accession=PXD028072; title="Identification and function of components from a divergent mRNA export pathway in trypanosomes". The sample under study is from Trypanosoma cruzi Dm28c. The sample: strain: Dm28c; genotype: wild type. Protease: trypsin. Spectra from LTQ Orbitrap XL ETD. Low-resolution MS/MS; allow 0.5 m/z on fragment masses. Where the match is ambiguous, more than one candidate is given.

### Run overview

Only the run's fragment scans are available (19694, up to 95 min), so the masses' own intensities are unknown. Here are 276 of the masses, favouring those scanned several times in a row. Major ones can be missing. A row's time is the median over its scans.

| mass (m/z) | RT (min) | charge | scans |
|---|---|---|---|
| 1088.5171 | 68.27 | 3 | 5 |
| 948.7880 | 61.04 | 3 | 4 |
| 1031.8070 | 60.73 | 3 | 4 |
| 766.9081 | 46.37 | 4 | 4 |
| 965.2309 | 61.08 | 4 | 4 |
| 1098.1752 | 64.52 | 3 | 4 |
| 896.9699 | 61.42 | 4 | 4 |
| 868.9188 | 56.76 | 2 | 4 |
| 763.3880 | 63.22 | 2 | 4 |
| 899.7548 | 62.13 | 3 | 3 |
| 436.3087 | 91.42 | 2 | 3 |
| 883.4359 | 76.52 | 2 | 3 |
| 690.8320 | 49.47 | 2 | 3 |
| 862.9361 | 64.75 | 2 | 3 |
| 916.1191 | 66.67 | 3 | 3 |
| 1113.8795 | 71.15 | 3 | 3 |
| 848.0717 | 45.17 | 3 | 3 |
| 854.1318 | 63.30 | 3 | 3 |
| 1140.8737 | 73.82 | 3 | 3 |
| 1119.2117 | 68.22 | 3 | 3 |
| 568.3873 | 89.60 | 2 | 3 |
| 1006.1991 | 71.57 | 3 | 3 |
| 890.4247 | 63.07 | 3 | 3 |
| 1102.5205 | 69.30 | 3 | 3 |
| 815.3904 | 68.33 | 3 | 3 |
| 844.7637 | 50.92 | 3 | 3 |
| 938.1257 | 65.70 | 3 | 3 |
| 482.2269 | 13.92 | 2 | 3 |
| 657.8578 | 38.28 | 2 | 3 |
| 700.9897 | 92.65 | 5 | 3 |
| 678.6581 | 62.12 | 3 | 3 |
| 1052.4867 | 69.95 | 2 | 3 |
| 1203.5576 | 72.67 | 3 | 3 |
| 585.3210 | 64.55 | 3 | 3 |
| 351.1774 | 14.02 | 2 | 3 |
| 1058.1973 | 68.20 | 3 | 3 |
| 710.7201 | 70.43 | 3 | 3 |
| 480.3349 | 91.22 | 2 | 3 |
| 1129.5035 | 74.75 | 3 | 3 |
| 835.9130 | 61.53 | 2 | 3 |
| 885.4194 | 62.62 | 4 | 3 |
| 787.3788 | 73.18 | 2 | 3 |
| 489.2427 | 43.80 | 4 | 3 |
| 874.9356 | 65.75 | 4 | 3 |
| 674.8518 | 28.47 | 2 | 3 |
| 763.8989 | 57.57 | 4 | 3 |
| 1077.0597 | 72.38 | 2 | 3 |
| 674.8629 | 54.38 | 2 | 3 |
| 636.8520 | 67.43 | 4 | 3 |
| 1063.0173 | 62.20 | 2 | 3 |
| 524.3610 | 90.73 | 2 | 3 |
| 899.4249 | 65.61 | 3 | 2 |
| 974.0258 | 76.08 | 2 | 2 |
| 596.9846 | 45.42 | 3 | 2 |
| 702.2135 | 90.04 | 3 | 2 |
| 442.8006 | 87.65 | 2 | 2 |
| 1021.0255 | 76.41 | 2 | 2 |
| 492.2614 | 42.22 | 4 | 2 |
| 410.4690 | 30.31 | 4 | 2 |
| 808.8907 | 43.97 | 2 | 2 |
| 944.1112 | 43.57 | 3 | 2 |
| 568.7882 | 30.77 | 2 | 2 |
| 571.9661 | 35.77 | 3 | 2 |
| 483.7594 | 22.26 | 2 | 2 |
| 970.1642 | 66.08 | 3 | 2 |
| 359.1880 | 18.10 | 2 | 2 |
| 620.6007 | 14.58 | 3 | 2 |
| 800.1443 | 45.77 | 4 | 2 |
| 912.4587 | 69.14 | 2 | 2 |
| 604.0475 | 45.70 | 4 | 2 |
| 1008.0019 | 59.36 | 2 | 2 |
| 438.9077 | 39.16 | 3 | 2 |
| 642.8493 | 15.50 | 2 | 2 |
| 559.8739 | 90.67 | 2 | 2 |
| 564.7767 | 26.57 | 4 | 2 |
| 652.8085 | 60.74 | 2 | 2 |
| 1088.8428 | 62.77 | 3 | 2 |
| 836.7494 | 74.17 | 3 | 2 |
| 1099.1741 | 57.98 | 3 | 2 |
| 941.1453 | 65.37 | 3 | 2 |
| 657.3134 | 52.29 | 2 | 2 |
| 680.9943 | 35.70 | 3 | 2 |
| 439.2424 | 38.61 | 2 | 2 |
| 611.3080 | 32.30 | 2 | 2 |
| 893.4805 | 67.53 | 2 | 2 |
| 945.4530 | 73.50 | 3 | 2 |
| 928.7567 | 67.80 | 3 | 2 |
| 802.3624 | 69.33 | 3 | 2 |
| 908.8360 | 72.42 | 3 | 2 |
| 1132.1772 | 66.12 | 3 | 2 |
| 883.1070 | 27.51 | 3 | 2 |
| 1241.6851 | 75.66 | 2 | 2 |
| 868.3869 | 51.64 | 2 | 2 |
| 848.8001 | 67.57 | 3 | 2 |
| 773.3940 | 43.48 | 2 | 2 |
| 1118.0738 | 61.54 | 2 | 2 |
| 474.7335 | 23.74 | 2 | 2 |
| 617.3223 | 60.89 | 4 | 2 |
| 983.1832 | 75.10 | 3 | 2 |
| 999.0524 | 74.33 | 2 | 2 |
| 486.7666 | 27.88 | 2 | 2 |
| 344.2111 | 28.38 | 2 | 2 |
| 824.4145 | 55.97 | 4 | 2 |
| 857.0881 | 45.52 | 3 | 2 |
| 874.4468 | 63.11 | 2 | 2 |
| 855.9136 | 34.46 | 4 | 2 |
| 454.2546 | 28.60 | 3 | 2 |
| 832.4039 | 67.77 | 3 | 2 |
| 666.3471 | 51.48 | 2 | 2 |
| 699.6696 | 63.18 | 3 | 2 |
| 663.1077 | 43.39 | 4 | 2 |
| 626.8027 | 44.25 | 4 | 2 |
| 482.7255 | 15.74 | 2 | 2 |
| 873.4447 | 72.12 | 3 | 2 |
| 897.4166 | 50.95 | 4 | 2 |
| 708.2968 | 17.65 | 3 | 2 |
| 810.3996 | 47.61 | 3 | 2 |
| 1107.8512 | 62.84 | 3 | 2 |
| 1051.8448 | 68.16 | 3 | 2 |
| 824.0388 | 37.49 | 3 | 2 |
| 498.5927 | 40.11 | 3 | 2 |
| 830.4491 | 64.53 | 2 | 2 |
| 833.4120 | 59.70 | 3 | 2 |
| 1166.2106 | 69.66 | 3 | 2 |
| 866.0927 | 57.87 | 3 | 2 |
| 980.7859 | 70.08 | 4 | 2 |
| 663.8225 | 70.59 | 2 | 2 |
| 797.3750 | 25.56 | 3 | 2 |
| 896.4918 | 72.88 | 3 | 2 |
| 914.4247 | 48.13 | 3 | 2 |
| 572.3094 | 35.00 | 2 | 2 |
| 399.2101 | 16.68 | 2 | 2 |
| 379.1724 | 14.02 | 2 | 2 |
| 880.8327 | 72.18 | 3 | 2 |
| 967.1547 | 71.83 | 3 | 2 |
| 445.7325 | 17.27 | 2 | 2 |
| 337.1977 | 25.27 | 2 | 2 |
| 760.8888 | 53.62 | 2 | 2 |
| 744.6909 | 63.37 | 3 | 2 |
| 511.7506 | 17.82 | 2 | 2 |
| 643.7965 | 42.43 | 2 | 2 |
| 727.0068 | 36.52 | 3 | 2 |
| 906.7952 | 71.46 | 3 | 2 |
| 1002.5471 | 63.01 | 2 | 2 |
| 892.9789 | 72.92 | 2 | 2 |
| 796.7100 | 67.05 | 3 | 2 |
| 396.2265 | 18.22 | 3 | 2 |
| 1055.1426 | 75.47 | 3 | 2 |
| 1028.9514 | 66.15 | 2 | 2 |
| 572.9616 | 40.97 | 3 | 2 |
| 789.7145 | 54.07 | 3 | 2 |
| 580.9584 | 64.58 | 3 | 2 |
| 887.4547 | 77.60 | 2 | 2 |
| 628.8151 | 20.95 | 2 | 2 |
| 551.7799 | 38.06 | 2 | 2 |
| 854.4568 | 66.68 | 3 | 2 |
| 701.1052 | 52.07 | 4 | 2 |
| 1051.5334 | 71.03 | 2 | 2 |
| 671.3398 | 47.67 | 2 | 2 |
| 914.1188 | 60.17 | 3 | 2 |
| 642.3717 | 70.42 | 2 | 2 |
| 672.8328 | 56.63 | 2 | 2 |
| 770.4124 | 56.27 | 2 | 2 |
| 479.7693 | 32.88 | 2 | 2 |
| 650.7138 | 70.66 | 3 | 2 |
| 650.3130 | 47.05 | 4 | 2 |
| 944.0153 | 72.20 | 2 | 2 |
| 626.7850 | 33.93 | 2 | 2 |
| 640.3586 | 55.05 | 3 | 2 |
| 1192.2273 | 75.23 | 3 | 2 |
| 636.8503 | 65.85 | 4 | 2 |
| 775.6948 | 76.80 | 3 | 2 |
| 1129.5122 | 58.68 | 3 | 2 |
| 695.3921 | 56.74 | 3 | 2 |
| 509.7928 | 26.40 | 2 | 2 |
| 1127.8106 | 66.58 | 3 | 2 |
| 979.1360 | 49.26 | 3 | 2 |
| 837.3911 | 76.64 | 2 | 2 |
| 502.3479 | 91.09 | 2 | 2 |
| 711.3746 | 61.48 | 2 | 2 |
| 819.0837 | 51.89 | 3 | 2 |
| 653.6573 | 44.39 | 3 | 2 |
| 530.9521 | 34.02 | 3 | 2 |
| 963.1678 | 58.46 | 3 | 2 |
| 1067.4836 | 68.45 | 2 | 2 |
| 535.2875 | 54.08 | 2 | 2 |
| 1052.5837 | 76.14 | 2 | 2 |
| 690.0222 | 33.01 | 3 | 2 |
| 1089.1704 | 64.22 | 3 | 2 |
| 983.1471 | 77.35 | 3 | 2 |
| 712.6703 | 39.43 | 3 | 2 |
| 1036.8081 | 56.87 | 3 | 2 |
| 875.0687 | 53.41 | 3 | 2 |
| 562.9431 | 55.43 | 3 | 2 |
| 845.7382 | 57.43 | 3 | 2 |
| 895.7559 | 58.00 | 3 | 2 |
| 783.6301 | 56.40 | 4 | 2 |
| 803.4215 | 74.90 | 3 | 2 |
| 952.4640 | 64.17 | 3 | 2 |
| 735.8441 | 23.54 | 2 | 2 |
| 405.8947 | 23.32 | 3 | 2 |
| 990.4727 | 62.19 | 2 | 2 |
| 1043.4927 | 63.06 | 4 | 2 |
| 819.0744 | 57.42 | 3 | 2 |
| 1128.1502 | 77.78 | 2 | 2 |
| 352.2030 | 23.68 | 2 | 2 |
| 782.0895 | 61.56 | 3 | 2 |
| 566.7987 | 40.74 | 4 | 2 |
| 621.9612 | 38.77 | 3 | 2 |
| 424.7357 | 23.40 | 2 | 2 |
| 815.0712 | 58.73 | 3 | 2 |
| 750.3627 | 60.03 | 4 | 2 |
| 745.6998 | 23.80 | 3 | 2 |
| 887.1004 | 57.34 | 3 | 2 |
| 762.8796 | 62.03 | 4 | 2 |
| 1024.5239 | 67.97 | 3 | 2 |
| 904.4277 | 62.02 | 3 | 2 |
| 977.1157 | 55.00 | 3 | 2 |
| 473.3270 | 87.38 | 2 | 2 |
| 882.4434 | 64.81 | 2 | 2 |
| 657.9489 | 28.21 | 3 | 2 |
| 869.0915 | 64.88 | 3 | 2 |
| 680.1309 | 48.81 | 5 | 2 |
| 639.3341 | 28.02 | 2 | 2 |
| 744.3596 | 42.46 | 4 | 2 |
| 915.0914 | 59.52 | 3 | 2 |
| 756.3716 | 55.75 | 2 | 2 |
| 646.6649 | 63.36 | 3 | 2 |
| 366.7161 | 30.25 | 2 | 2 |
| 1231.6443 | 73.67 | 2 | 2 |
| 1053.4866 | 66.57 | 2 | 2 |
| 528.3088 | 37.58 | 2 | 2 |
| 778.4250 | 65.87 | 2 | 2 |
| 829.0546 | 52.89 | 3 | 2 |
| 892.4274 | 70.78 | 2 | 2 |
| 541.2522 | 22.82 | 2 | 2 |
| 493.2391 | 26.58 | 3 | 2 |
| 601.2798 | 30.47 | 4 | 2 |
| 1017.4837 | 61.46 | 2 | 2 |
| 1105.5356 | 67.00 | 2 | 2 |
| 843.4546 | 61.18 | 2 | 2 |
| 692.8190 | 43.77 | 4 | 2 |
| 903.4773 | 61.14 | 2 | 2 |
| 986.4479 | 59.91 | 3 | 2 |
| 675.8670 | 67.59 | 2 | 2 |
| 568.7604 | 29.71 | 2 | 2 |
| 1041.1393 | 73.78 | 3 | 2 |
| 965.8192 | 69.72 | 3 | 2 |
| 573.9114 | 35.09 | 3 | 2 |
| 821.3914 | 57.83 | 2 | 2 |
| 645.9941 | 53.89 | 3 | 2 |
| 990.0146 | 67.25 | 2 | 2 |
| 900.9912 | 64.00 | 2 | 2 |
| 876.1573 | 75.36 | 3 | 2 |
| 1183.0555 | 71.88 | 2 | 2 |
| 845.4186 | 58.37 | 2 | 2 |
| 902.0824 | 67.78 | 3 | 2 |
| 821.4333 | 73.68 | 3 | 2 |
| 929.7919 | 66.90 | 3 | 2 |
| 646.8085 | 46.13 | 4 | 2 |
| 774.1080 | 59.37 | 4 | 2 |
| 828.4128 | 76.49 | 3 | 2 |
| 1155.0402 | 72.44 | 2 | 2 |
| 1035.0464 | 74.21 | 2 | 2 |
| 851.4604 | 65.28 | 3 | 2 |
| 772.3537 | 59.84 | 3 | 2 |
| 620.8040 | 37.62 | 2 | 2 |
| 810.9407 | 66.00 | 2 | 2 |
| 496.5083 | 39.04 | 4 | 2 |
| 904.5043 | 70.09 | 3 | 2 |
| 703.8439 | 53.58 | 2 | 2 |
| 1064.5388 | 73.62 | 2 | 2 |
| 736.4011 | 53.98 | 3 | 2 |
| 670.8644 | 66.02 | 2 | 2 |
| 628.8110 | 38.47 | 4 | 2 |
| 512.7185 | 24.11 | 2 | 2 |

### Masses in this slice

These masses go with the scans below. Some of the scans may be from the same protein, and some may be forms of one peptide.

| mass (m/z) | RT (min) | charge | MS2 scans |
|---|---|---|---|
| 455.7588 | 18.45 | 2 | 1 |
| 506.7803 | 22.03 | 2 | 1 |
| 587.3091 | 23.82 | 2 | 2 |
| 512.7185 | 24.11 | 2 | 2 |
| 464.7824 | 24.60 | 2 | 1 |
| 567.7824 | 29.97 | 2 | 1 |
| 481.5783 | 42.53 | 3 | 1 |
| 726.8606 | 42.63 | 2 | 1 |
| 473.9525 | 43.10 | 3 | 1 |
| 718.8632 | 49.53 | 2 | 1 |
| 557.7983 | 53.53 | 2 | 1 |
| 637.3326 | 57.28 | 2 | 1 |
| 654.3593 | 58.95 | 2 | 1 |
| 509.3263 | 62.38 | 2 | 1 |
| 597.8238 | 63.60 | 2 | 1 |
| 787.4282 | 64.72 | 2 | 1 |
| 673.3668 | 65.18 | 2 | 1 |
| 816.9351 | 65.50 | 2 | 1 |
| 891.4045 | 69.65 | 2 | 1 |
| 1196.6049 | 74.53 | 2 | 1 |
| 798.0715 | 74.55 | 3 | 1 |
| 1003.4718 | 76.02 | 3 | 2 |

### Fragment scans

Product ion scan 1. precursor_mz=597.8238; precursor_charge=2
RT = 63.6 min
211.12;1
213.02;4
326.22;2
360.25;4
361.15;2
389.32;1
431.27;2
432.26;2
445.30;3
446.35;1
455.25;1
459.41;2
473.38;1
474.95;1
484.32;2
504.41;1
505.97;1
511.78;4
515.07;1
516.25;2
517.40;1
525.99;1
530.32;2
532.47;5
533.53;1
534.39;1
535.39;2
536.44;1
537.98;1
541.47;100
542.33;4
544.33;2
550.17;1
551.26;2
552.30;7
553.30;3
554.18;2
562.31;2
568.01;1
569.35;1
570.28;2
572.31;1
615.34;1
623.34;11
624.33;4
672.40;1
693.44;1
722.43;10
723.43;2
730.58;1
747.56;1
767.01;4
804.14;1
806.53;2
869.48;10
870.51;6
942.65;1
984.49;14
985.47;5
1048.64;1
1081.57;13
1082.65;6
Peak identities: y4+ at 552.30, y5+ at 623.34, y6+ at 722.43, y7+ at 869.48, y8+ at 984.49, y9+ at 1081.57, y9++ at 541.47, b3+ at 326.22, y4-NH3+ at 535.39, y9-H2O++ at 532.47, a4+ at 445.30, y4+ 13C at 553.30, y5+ 13C at 624.33, y6+ 13C at 723.43, y7+ 13C at 870.51, y8+ 13C at 985.47, y9+ 13C at 1082.65
Proposed peptide: IPDFVAYLEK (confidence 0.99)
Source protein: Putative pantothenate kinase subunit (C3747_198g53, A0A2V2VXZ9)

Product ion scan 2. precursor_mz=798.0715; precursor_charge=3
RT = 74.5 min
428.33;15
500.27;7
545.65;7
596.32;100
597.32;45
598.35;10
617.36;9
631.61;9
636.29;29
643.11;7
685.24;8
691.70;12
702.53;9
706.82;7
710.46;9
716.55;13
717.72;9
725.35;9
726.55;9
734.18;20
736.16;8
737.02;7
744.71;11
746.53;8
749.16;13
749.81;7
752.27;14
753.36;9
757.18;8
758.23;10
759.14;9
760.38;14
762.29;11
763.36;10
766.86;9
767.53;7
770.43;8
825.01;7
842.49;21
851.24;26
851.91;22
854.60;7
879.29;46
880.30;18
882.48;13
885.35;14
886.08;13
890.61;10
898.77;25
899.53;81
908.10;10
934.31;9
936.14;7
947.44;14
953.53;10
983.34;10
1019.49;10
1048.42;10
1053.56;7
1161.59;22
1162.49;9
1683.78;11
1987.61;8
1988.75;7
Peak identities: y4+ at 428.33, y6+ at 596.32, y17++ at 879.29, b5+ at 636.29, b12++ at 706.82, b15+ at 1683.78, b15++ at 842.49, b16++ at 898.77, b17++ at 947.44, b18++ at 983.34, y6+ 13C at 597.32
Proposed peptide: EVFFIPSEGVFC(cam)VDGIPAPGVR (confidence 0.60)
Source protein: Putative pantothenate kinase subunit (C3747_198g53, A0A2V2VXZ9), if the peptide is right

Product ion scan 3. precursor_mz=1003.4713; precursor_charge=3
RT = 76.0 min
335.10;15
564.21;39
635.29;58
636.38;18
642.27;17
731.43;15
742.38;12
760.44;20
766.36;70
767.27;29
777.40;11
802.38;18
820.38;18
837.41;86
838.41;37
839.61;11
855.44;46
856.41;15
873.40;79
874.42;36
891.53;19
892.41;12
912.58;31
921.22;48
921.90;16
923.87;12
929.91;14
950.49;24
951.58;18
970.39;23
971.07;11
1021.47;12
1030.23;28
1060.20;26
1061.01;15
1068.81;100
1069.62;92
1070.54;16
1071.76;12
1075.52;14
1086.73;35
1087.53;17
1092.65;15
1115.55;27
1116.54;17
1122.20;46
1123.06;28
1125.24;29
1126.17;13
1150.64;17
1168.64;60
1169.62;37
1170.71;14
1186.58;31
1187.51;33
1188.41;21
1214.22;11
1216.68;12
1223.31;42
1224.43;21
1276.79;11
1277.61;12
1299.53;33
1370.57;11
Peak identities: y2+ at 335.10, y5+ at 635.29, y6+ at 766.36, y7+ at 837.41, y8+ at 950.49, y9+ at 1021.47, y19++ at 1068.81, y20++ at 1125.24, b7+ at 760.44, b8+ at 873.40, b11+ at 1168.64, b17++ at 929.91, b19++ at 1030.23, b20++ at 1086.73, b21++ at 1122.20, b22++ at 1187.51, b7-H2O+ at 742.38, b8-H2O+ at 855.44, y4+ or b5+ at 564.21, y16++ or b17-H2O++ at 921.22, y17++ or b9+ at 970.39, b11-H2O+ or y10+ at 1150.64, b23-H2O++ or y22-H2O++ at 1214.22, y22++ or b23++ at 1223.31, y5+ 13C at 636.38, y6+ 13C at 767.27, y7+ 13C at 838.41, b8-H2O+ 13C at 856.41, b8+ 13C at 874.42, y8+ 13C at 951.58, b11+ 13C at 1169.62
Proposed peptide: EETFGPVLPVVPFSTEEEAIAMANDC(cam)R (confidence 0.99)
Source protein: Aldehyde dehydrogenase (TCDM_02189, V5BWK8)

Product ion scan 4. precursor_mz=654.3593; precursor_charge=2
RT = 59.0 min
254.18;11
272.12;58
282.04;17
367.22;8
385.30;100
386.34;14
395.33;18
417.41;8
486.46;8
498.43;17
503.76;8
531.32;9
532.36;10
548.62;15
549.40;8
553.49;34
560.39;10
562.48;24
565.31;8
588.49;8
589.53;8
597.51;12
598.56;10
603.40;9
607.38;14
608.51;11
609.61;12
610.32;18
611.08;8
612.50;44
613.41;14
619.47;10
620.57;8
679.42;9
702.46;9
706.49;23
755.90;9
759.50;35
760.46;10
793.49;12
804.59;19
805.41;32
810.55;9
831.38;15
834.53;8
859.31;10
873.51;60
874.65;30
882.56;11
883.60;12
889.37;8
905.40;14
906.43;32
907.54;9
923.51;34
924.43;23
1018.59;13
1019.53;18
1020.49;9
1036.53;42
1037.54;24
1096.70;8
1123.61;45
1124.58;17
Peak identities: y3+ at 385.30, y4+ at 498.43, y5+ at 612.50, y6+ at 759.50, y7+ at 873.51, y8+ at 1036.53, y9+ at 1123.61, y9++ at 562.48, b8+ at 923.51, y3-H2O+ at 367.22, y9-H2O++ at 553.49, b4-H2O+ at 417.41, b5-H2O+ at 531.32, b8-H2O+ at 905.40, b8-NH3+ at 906.43, b9-H2O+ at 1018.59, b3-H2O+ or y2-H2O+ at 254.18, y2+ or b3+ at 272.12, b9-NH3+ or y8-NH3+ at 1019.53, y3+ 13C at 386.34, y5+ 13C at 613.41, y6+ 13C at 760.46, y7+ 13C at 874.65, b8-NH3+ 13C at 907.54, b8+ 13C at 924.43, y8+ 13C at 1037.54, y9+ 13C at 1124.58
Proposed peptide: ALSYNFNILPR (confidence 0.99)
Source protein: Putative pantothenate kinase subunit (C3747_198g53, A0A2V2VXZ9)

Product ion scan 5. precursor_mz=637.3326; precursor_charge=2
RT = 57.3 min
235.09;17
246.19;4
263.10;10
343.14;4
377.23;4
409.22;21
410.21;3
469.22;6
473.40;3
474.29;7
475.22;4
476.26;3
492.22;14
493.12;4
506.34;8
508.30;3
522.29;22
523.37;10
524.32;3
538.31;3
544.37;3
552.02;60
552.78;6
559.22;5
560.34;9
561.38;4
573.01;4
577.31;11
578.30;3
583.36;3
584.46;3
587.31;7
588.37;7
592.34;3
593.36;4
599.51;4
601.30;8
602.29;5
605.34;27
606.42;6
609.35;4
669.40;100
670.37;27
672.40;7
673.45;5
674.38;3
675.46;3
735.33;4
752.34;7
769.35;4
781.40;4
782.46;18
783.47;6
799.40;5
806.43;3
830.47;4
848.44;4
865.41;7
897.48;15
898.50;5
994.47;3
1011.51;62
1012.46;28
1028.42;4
Peak identities: y2+ at 246.19, y3+ at 409.22, y4+ at 522.29, y5+ at 669.40, y6+ at 782.46, y7+ at 897.48, y8+ at 1011.51, b2+ at 263.10, b3+ at 377.23, b4+ at 492.22, b5+ at 605.34, b6+ at 752.34, b7+ at 865.41, b8+ at 1028.42, y8-NH3+ at 994.47, b4-H2O+ at 474.29, b5-H2O+ at 587.31, b6-NH3+ at 735.33, b7-NH3+ at 848.44, a2+ at 235.09, a5+ at 577.31, y3+ 13C at 410.21, b4+ 13C at 493.12, y4+ 13C at 523.37, b5+ 13C at 606.42, y5+ 13C at 670.37, y6+ 13C at 783.47, y7+ 13C at 898.50, y8+ 13C at 1012.46
Proposed peptide: YVNDIFLYAR (confidence 0.99)
Source protein: Putative pantothenate kinase subunit (C3747_198g53, A0A2V2VXZ9)

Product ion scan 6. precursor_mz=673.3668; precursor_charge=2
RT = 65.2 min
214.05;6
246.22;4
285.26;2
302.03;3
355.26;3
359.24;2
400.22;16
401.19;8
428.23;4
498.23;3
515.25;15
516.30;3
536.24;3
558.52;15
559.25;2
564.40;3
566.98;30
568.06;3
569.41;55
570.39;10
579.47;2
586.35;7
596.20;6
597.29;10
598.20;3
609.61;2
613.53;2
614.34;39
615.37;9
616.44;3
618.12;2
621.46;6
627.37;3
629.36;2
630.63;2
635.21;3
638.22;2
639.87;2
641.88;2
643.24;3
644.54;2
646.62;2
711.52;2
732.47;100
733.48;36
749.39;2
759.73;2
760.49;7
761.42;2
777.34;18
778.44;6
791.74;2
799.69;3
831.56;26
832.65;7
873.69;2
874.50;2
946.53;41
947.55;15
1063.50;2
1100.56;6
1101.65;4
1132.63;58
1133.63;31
Peak identities: y2+ at 246.22, y3+ at 359.24, y5+ at 569.41, y5++ at 285.26, y6+ at 732.47, y7+ at 831.56, y8+ at 946.53, y9+ at 1132.63, y9++ at 566.98, b2+ at 214.05, b3+ at 400.22, b4+ at 515.25, b5+ at 614.34, b6+ at 777.34, b7+ at 874.50, b9+ at 1100.56, b4-NH3+ at 498.23, b5-NH3+ at 597.29, b6-NH3+ at 760.49, a5+ at 586.35, a6+ at 749.39, b4+ 13C at 516.30, y5+ 13C at 570.39, b5-NH3+ 13C at 598.20, b5+ 13C at 615.37, y6+ 13C at 733.48, b6-NH3+ 13C at 761.42, b6+ 13C at 778.44, y7+ 13C at 832.65, y8+ 13C at 947.55, b9+ 13C at 1101.65, y9+ 13C at 1133.63
Proposed peptide: NVWDVYPLIAR (confidence 0.99)
Source protein: very-long-chain (3R)-3-hydroxyacyl-CoA dehydratase (C4B63_113g65, A0A2V2URK6)

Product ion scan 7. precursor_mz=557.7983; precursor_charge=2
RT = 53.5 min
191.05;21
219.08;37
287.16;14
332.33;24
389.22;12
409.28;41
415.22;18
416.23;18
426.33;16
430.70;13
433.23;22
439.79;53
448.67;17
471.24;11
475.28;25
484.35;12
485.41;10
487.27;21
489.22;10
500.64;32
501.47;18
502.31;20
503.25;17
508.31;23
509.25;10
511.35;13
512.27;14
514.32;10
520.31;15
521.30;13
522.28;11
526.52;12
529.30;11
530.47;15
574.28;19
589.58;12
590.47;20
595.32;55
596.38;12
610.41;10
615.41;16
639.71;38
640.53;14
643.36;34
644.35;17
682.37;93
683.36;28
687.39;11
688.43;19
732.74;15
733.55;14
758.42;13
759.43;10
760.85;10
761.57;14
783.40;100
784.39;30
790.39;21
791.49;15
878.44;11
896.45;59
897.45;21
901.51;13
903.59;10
Peak identities: y3+ at 409.28, y4+ at 508.31, y5+ at 595.32, y6+ at 682.37, y7+ at 783.40, y8+ at 896.45, y9++ at 484.35, b2+ at 219.08, b3+ at 332.33, b4+ at 433.23, b5+ at 520.31, y8-H2O+ at 878.44, b4-H2O+ at 415.22, b5-H2O+ at 502.31, b7-H2O+ at 688.43, a2+ at 191.05, y4+ 13C at 509.25, y5+ 13C at 596.38, y6+ 13C at 683.36, y7+ 13C at 784.39, y8+ 13C at 897.45
Proposed peptide: FALTSSVFSR (confidence 0.99)
Source protein: Aldehyde dehydrogenase (TCDM_02189, V5BWK8)

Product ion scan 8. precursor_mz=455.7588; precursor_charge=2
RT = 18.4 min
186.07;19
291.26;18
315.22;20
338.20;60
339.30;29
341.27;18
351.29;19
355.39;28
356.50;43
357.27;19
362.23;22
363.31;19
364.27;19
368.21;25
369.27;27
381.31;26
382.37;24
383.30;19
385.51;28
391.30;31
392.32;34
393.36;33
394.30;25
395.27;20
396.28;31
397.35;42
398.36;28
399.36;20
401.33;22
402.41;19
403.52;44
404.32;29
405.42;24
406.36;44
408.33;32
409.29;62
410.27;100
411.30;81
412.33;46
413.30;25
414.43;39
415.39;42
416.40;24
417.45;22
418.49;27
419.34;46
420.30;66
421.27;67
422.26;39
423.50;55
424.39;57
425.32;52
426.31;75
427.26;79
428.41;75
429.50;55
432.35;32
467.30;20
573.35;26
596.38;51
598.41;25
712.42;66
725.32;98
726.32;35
Peak identities: y3+ at 291.26, y4+ at 362.23, y6+ at 598.41, y7+ at 712.42, y8++ at 406.36, y2-H2O+ at 186.07
Proposed peptide: VVNHVASGK (confidence 0.80)
Source protein: very-long-chain (3R)-3-hydroxyacyl-CoA dehydratase (C4B63_113g65, A0A2V2URK6), if the peptide is right

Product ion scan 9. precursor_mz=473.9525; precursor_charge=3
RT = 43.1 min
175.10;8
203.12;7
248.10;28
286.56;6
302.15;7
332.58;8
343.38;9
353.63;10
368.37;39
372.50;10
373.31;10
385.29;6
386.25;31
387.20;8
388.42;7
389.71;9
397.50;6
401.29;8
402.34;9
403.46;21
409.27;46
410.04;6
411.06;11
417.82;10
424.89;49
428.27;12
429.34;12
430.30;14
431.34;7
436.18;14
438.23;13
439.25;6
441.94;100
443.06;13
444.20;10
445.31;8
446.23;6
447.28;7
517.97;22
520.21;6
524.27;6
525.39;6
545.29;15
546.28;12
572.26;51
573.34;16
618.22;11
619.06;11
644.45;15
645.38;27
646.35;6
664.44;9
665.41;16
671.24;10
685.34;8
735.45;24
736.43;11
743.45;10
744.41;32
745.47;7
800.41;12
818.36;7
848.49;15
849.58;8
Peak identities: y1+ at 175.10, y3+ at 386.25, y5+ at 572.26, y5++ at 286.56, y6+ at 685.34, y6++ at 343.38, y12+++ at 441.94, b4+ at 438.23, b6+ at 664.44, b7+ at 735.45, b7++ at 368.37, b8+ at 848.49, b8++ at 424.89, b10++ at 517.97, y3+ 13C at 387.20, y5+ 13C at 573.34, b7+ 13C at 736.43, b8+ 13C at 849.58
Proposed peptide: PSRPIIAIVSPNR (confidence 0.99)
Source protein: Putative pantothenate kinase subunit (C3747_198g53, A0A2V2VXZ9)

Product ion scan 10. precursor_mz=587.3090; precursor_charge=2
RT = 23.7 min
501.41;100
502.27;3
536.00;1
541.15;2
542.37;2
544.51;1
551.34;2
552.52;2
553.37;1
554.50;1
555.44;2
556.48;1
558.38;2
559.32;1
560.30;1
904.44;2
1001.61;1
Peak identities: y11++ at 501.41
Proposed peptide: TAPPASGATTATK (confidence 0.50)
Source protein: very-long-chain (3R)-3-hydroxyacyl-CoA dehydratase (C4B63_113g65, A0A2V2URK6), if the peptide is right

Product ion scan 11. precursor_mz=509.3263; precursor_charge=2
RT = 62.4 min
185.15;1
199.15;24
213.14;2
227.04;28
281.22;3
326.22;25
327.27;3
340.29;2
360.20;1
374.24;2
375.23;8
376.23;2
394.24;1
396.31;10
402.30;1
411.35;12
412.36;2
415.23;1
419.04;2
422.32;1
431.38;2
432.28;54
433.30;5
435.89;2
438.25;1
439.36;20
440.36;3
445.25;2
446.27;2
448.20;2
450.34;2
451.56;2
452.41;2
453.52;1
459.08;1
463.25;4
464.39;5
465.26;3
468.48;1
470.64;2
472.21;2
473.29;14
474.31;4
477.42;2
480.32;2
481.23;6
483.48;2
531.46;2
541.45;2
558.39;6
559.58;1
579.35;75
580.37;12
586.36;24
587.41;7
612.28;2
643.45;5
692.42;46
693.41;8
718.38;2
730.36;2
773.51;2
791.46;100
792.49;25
Peak identities: y3+ at 375.23, y4+ at 432.28, y5+ at 579.35, y6+ at 692.42, y7+ at 791.46, y7++ at 396.31, b2+ at 227.04, b3+ at 326.22, b4+ at 439.36, b5+ at 586.36, b6+ at 643.45, a2+ at 199.15, a4+ at 411.35, a5+ at 558.39, y3+ 13C at 376.23, y4+ 13C at 433.30, b4+ 13C at 440.36, y5+ 13C at 580.37, b5+ 13C at 587.41, y6+ 13C at 693.41, y7+ 13C at 792.49
Proposed peptide: LIVLFGSLR (confidence 0.99)
Source protein: very-long-chain (3R)-3-hydroxyacyl-CoA dehydratase (C4B63_113g65, A0A2V2URK6)

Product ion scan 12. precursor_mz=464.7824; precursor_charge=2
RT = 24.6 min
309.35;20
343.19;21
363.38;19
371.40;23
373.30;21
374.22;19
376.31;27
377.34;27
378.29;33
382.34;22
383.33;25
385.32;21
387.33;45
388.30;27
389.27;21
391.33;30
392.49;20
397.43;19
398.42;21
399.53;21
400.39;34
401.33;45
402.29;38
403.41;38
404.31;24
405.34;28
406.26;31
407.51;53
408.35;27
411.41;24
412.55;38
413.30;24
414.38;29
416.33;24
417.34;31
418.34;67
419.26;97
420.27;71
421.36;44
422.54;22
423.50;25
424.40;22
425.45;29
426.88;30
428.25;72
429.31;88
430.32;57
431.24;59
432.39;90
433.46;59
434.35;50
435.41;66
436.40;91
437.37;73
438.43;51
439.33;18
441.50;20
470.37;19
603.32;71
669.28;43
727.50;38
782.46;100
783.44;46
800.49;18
Peak identities: y3+ at 373.30, y4+ at 470.37, y6+ at 727.50, b6+ at 669.28, b7+ at 782.46, b7+ 13C at 783.44
Proposed peptide: NSTRPLLK (confidence 0.80)
Source protein: Putative pantothenate kinase subunit (C3747_198g53, A0A2V2VXZ9), if the peptide is right

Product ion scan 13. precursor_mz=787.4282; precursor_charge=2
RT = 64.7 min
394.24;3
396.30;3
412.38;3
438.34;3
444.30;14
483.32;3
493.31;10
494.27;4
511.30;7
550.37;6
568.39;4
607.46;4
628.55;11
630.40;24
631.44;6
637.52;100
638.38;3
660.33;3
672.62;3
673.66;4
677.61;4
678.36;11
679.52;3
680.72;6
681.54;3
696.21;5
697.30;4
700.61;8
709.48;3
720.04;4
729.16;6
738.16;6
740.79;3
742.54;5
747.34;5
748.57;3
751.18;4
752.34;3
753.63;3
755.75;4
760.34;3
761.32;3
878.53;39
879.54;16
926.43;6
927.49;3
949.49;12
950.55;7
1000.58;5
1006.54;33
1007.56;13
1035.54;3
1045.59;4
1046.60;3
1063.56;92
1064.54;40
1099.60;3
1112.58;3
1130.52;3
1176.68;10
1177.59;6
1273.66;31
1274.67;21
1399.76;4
Peak identities: y4+ at 444.30, y5+ at 630.40, y7+ at 878.53, y8+ at 949.49, y9+ at 1006.54, y10+ at 1063.56, y11+ at 1176.68, y12+ at 1273.66, y12++ at 637.52, y14++ at 709.48, b6+ at 511.30, b7+ at 568.39, b12+ at 1130.52, y6-NH3+ at 760.34, y10-H2O+ at 1045.59, y12-H2O++ at 628.55, y14-H2O++ at 700.61, b6-H2O+ at 493.31, b7-H2O+ at 550.37, b9-H2O+ at 678.36, b11-H2O+ at 926.43, b12-H2O+ at 1112.58, a6+ at 483.32, b6-H2O+ 13C at 494.27, y5+ 13C at 631.44, b9-H2O+ 13C at 679.52, y7+ 13C at 879.54, b11-H2O+ 13C at 927.49, y8+ 13C at 950.55, y9+ 13C at 1007.56, y10+ 13C at 1064.54, y11+ 13C at 1177.59, y12+ 13C at 1274.67
Proposed peptide: VGGSPIGGATFWGLVR (confidence 0.99)
Source protein: Putative pantothenate kinase subunit (C3747_198g53, A0A2V2VXZ9)

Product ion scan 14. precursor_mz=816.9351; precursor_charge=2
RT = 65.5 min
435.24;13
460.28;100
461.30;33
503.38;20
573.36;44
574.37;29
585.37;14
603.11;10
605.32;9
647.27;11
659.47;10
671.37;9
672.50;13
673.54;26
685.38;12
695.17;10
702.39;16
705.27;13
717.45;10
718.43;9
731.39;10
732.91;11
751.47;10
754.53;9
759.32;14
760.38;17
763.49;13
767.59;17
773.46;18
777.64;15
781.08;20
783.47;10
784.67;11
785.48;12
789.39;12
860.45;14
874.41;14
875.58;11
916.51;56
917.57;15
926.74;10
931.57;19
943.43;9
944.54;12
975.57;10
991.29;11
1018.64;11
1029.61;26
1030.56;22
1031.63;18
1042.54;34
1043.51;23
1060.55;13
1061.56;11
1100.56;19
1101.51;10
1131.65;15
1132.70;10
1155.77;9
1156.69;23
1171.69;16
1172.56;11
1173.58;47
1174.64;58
Peak identities: y4+ at 460.28, y5+ at 573.36, y6+ at 672.50, y8+ at 860.45, y9+ at 931.57, b6+ at 702.39, b7+ at 773.46, b8+ at 874.41, b10+ at 1060.55, b11+ at 1173.58, b5-H2O+ at 585.37, b9-H2O+ at 943.43, b10-H2O+ at 1042.54, y4+ 13C at 461.30, b10-H2O+ 13C at 1043.51
Proposed peptide: DIC(cam)TLVATSVLPTSR (confidence 0.99)
Source protein: Putative pantothenate kinase subunit (C3747_198g53, A0A2V2VXZ9)

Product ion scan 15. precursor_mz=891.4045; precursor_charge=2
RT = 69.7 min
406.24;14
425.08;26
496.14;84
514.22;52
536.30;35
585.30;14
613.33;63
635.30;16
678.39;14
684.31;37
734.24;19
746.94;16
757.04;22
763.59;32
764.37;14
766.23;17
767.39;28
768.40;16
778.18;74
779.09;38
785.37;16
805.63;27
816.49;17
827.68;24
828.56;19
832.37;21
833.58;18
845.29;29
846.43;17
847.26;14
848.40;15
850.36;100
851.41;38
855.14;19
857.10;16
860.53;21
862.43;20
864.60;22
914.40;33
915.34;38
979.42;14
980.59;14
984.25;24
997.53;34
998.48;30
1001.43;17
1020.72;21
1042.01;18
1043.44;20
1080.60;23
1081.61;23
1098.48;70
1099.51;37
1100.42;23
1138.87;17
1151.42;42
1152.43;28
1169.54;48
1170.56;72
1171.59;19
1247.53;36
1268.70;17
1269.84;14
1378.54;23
Peak identities: y4+ at 536.30, y5+ at 635.30, y6+ at 763.59, y7+ at 850.36, y8+ at 997.53, y9+ at 1098.48, y10+ at 1169.54, y11+ at 1268.70, b5+ at 514.22, b6+ at 613.33, b7+ at 684.31, b8+ at 785.37, b4-H2O+ at 425.08, b5-H2O+ at 496.14, b8-H2O+ at 767.39, b9-H2O+ at 914.40, b10-H2O+ at 1001.43, a6+ or y10++ at 585.30, b8-H2O+ 13C at 768.40, y7+ 13C at 851.41, y9+ 13C at 1099.51, y11+ 13C at 1269.84
Proposed peptide: (pyro)-QDESAVATFSQVMETR (confidence 0.99)
Source protein: Putative pantothenate kinase subunit (C3747_198g53, A0A2V2VXZ9)

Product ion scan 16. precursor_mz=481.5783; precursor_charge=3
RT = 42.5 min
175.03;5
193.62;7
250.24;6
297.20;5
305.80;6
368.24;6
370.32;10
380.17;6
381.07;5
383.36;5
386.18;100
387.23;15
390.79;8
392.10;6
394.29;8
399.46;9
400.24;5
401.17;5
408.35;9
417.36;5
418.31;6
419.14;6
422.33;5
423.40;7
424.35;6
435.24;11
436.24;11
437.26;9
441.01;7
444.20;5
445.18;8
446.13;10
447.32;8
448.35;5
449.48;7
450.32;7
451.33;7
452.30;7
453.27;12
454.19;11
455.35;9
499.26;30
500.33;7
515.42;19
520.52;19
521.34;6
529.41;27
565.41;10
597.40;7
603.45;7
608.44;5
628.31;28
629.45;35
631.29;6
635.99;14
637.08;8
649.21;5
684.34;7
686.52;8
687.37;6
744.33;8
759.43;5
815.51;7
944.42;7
Peak identities: y1+ at 175.03, y3+ at 386.18, y4+ at 499.26, y5+ at 628.31, y6+ at 759.43, y6++ at 380.17, y9++ at 565.41, y10++ at 629.45, y11++ at 686.52, b5+ at 597.40, b6+ at 684.34, b7+ at 815.51, b7++ at 408.35, b8+ at 944.42, b9++ at 529.41, b7-H2O++ at 399.46, b9-H2O++ at 520.52, y3+ 13C at 387.23, y4+ 13C at 500.33
Proposed peptide: ANKPWSMELPNR (confidence 0.99)
Source protein: very-long-chain (3R)-3-hydroxyacyl-CoA dehydratase (C4B63_113g65, A0A2V2URK6)

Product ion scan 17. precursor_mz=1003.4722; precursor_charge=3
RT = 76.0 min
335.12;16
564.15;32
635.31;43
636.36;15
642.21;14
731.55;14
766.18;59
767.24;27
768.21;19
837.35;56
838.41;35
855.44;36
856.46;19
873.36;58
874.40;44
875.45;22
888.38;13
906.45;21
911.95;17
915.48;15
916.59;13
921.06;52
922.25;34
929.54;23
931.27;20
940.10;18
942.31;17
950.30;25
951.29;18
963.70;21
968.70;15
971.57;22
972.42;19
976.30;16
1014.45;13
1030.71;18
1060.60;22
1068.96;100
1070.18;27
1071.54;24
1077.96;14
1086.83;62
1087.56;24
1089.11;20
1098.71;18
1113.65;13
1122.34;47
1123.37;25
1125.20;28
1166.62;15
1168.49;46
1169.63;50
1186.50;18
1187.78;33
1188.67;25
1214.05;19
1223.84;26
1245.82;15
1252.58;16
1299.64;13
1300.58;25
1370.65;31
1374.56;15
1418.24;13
Same precursor as scan 3 and at about the same time. Shared peaks include scan 3's b22++, y2+, y5+, y6+, y7+, y8+, y19++ and y20++.
Peak identities: y2+ at 335.12, y5+ at 635.31, y6+ at 766.18, y7+ at 837.35, y8+ at 950.30, y16++ at 921.06, y19++ at 1068.96, y20++ at 1125.20, b8+ at 873.36, b11+ at 1168.49, b20++ at 1086.83, b21++ at 1122.34, b22++ at 1187.78, b8-H2O+ at 855.44, y4+ or b5+ at 564.15, b23-H2O++ or y22-H2O++ at 1214.05, y5+ 13C at 636.36, y6+ 13C at 767.24, y7+ 13C at 838.41, b8-H2O+ 13C at 856.46, y8+ 13C at 951.29
Proposed peptide: EETFGPVLPVVPFSTEEEAIAMANDC(cam)R (confidence 0.90)
Source protein: Aldehyde dehydrogenase (TCDM_02189, V5BWK8)

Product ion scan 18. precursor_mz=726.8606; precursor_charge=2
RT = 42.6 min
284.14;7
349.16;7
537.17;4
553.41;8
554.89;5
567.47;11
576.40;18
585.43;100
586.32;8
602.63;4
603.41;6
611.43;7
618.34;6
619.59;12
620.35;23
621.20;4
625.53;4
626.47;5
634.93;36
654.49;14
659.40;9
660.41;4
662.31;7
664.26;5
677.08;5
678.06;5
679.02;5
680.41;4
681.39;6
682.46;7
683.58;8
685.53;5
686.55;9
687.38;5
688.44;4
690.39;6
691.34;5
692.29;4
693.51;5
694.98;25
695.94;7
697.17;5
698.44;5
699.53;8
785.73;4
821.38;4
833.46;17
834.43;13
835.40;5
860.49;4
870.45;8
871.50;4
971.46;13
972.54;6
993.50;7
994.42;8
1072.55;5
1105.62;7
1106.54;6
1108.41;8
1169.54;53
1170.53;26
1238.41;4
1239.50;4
Peak identities: y3+ at 349.16, y5+ at 576.40, y7+ at 870.45, y8+ at 971.46, y9+ at 1072.55, y10+ at 1169.54, y10++ at 585.43, y11++ at 634.93, y12++ at 683.58, b3+ at 284.14, y7+ 13C at 871.50, y8+ 13C at 972.54, y10+ 13C at 1170.53
Proposed peptide: SPVPTTFM(ox)QVSSR (confidence 0.99)
Source protein: very-long-chain (3R)-3-hydroxyacyl-CoA dehydratase (C4B63_113g65, A0A2V2URK6)

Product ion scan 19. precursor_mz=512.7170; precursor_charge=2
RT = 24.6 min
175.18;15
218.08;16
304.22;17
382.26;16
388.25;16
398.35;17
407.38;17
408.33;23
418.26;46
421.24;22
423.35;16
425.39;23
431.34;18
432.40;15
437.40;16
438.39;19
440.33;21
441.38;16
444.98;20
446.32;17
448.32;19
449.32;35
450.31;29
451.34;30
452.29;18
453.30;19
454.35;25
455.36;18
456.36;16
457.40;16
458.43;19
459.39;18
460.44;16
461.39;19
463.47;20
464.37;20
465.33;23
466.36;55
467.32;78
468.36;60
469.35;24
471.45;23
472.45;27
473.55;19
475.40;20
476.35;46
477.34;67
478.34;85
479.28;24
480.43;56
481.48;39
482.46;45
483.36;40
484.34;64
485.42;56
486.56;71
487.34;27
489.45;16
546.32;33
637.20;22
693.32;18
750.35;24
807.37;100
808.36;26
Peak identities: y1+ at 175.18, y2+ at 304.22, y3+ at 418.26, y4+ at 546.32, y5+ at 693.32, y6+ at 750.35, y7+ at 807.37, y8++ at 484.34, b2+ at 218.08, y7+ 13C at 808.36
Proposed peptide: GC(cam)GGFQNER (confidence 0.99)
Source protein: Putative pantothenate kinase subunit (C3747_198g53, A0A2V2VXZ9)

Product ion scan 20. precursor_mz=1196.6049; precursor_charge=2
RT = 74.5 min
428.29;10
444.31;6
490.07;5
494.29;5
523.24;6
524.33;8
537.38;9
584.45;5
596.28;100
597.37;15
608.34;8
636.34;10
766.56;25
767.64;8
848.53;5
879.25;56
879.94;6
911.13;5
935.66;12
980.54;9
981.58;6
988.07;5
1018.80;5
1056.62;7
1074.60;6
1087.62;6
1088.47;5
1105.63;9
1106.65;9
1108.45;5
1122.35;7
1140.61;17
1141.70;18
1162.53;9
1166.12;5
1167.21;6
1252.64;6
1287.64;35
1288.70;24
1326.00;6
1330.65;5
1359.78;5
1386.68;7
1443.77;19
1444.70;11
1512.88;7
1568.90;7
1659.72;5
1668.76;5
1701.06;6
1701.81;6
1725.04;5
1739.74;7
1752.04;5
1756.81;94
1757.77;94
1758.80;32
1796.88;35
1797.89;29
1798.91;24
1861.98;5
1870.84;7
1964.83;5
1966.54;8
Peak identities: y4+ at 428.29, y6+ at 596.28, y8+ at 766.56, y10+ at 980.54, y11+ at 1140.61, y12+ at 1287.64, y13+ at 1386.68, y14+ at 1443.77, y16+ at 1659.72, y17+ at 1756.81, y17++ at 879.25, y18++ at 935.66, b4+ at 523.24, b5+ at 636.34, b10+ at 1105.63, b11+ at 1252.64, b16+ at 1796.88, b18+ at 1964.83, b10-H2O+ at 1087.62, a5+ at 608.34, y6+ 13C at 597.37, y8+ 13C at 767.64, y10+ 13C at 981.58, y12+ 13C at 1288.70, y14+ 13C at 1444.70, y17+ 13C at 1757.77, b16+ 13C at 1797.89
Proposed peptide: EVFFIPSEGVFC(cam)VDGIPAPGVR (confidence 0.99)
Source protein: Putative pantothenate kinase subunit (C3747_198g53, A0A2V2VXZ9)

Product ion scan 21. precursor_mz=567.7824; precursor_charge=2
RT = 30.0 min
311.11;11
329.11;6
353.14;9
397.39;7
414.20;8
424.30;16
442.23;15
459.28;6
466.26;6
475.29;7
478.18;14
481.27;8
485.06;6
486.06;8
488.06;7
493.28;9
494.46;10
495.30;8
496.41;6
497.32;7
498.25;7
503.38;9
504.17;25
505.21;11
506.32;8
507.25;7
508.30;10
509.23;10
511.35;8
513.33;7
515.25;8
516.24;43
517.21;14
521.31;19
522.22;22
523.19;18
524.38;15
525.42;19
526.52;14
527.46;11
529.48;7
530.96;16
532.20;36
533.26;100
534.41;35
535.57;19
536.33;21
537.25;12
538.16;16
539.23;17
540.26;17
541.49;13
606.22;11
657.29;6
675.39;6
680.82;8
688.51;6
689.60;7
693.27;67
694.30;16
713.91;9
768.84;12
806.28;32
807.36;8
Peak identities: y4+ at 478.18, y5+ at 606.22, y6+ at 693.27, y7+ at 806.28, b4+ at 329.11, b5+ at 442.23, b7+ at 657.29, y6-H2O+ at 675.39, b4-H2O+ at 311.11, b5-H2O+ at 424.30, b6-H2O+ at 511.35, a5+ at 414.20, y6+ 13C at 694.30, y7+ 13C at 807.36
Proposed peptide: GASIISQC(cam)NGK (confidence 0.99)
Source protein: Aldehyde dehydrogenase (TCDM_02189, V5BWK8)

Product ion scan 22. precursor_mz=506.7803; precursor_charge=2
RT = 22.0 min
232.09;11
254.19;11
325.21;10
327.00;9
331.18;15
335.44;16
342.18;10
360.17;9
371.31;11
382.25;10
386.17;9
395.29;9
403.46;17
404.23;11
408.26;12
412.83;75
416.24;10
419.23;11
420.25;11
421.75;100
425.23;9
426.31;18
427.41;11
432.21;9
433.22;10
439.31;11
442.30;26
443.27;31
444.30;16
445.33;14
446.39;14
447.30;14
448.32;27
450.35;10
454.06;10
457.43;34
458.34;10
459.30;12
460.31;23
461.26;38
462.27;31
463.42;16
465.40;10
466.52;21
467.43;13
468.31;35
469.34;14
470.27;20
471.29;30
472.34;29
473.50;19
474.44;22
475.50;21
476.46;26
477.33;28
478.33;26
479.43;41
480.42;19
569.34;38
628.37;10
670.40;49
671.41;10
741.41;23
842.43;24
Peak identities: y2+ at 232.09, y3+ at 331.18, y4+ at 468.31, y5+ at 569.34, y6+ at 670.40, y7+ at 741.41, y8+ at 842.43, y8++ at 421.75, y9++ at 457.43, b3-H2O+ at 254.19, b4-H2O+ at 325.21, y4+ 13C at 469.34, y6+ 13C at 671.41
Proposed peptide: VATATTHVGR (confidence 0.99)
Source protein: Aldehyde dehydrogenase (TCDM_02189, V5BWK8)

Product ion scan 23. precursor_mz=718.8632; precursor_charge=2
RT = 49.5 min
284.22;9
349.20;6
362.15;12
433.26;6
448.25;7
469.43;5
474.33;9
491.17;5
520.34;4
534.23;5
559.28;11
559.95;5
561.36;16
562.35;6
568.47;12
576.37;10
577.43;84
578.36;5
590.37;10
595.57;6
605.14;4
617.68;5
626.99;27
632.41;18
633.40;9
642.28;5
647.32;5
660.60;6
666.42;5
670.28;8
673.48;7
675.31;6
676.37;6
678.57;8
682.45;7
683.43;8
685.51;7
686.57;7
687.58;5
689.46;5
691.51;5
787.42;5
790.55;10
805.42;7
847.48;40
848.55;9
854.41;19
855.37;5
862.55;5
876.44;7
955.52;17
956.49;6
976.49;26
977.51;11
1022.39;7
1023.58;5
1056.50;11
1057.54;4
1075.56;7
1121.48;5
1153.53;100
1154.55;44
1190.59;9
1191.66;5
Compared with scan 18, the neutral mass is about 15.99 Da lighter. Shared peaks include scan 18's b3+, y3+ and y5+. Shifted by that mass, divided by the ion's charge: scan 18's y7+ to 854.41, y8+ to 955.52, y9+ to 1056.50, y10+ to 1153.53, y10++ to 577.43.
Peak identities: y3+ at 349.20, y4+ at 448.25, y5+ at 576.37, y7+ at 854.41, y8+ at 955.52, y9+ at 1056.50, y10+ at 1153.53, y10++ at 577.43, y11++ at 626.99, b3+ at 284.22, y5-NH3+ at 559.28, y6-H2O+ at 689.46, y10-H2O++ at 568.47, y7+ 13C at 855.37, y8+ 13C at 956.49, y9+ 13C at 1057.54, y10+ 13C at 1154.55
Proposed peptide: SPVPTTFMQVSSR (confidence 0.99)
Source protein: very-long-chain (3R)-3-hydroxyacyl-CoA dehydratase (C4B63_113g65, A0A2V2URK6)

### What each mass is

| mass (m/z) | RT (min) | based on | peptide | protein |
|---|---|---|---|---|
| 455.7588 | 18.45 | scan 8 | VVNHVASGK (uncertain) | very-long-chain (3R)-3-hydroxyacyl-CoA dehydratase (A0A2V2URK6), if the peptide is right |
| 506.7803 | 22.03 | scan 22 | VATATTHVGR | Aldehyde dehydrogenase (V5BWK8) |
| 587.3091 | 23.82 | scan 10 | TAPPASGATTATK (uncertain) | very-long-chain (3R)-3-hydroxyacyl-CoA dehydratase (A0A2V2URK6), if the peptide is right |
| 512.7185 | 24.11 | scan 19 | GC(cam)GGFQNER | Putative pantothenate kinase subunit (A0A2V2VXZ9) |
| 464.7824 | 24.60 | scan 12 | NSTRPLLK (uncertain) | Putative pantothenate kinase subunit (A0A2V2VXZ9), if the peptide is right |
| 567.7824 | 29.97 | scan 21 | GASIISQC(cam)NGK | Aldehyde dehydrogenase (V5BWK8) |
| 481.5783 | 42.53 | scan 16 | ANKPWSMELPNR | very-long-chain (3R)-3-hydroxyacyl-CoA dehydratase (A0A2V2URK6) |
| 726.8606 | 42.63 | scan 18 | SPVPTTFM(ox)QVSSR | very-long-chain (3R)-3-hydroxyacyl-CoA dehydratase (A0A2V2URK6) |
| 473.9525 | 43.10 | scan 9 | PSRPIIAIVSPNR | Putative pantothenate kinase subunit (A0A2V2VXZ9) |
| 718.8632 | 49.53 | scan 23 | SPVPTTFMQVSSR | very-long-chain (3R)-3-hydroxyacyl-CoA dehydratase (A0A2V2URK6) |
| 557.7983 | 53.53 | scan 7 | FALTSSVFSR | Aldehyde dehydrogenase (V5BWK8) |
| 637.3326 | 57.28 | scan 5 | YVNDIFLYAR | Putative pantothenate kinase subunit (A0A2V2VXZ9) |
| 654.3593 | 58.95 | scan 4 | ALSYNFNILPR | Putative pantothenate kinase subunit (A0A2V2VXZ9) |
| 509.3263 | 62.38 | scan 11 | LIVLFGSLR | very-long-chain (3R)-3-hydroxyacyl-CoA dehydratase (A0A2V2URK6) |
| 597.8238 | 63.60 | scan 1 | IPDFVAYLEK | Putative pantothenate kinase subunit (A0A2V2VXZ9) |
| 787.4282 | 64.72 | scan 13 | VGGSPIGGATFWGLVR | Putative pantothenate kinase subunit (A0A2V2VXZ9) |
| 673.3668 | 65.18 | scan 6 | NVWDVYPLIAR | very-long-chain (3R)-3-hydroxyacyl-CoA dehydratase (A0A2V2URK6) |
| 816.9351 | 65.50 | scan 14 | DIC(cam)TLVATSVLPTSR | Putative pantothenate kinase subunit (A0A2V2VXZ9) |
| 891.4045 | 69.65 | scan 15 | (pyro)-QDESAVATFSQVMETR | Putative pantothenate kinase subunit (A0A2V2VXZ9) |
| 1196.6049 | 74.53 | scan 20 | EVFFIPSEGVFC(cam)VDGIPAPGVR | Putative pantothenate kinase subunit (A0A2V2VXZ9) |
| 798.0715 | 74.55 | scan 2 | EVFFIPSEGVFC(cam)VDGIPAPGVR (uncertain) | Putative pantothenate kinase subunit (A0A2V2VXZ9), if the peptide is right |
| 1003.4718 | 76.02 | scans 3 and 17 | EETFGPVLPVVPFSTEEEAIAMANDC(cam)R | Aldehyde dehydrogenase (V5BWK8) |

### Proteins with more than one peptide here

- Scans 1, 4, 5, 9, 13, 14, 15, 19 and 20: 9 peptides of Putative pantothenate kinase subunit (C3747_198g53, A0A2V2VXZ9). These scans cover residues 40-59, 188-203, 656-670, 815-836, 909-931, 1149-1158 and 1271-1286 of its 1480 residues. Scans 2 and 12 may belong here too.
- Scans 3, 7, 17, 21 and 22: 4 peptides of Aldehyde dehydrogenase (TCDM_02189, V5BWK8). These scans cover residues 113-123, 209-218 and 414-450 of its 593 residues.
- Scans 6, 11, 16, 18 and 23: 4 peptides of very-long-chain (3R)-3-hydroxyacyl-CoA dehydratase (C4B63_113g65, A0A2V2URK6). These scans cover residues 34-44, 67-88 and 162-173 of its 234 residues. Scans 8 and 10 may belong here too.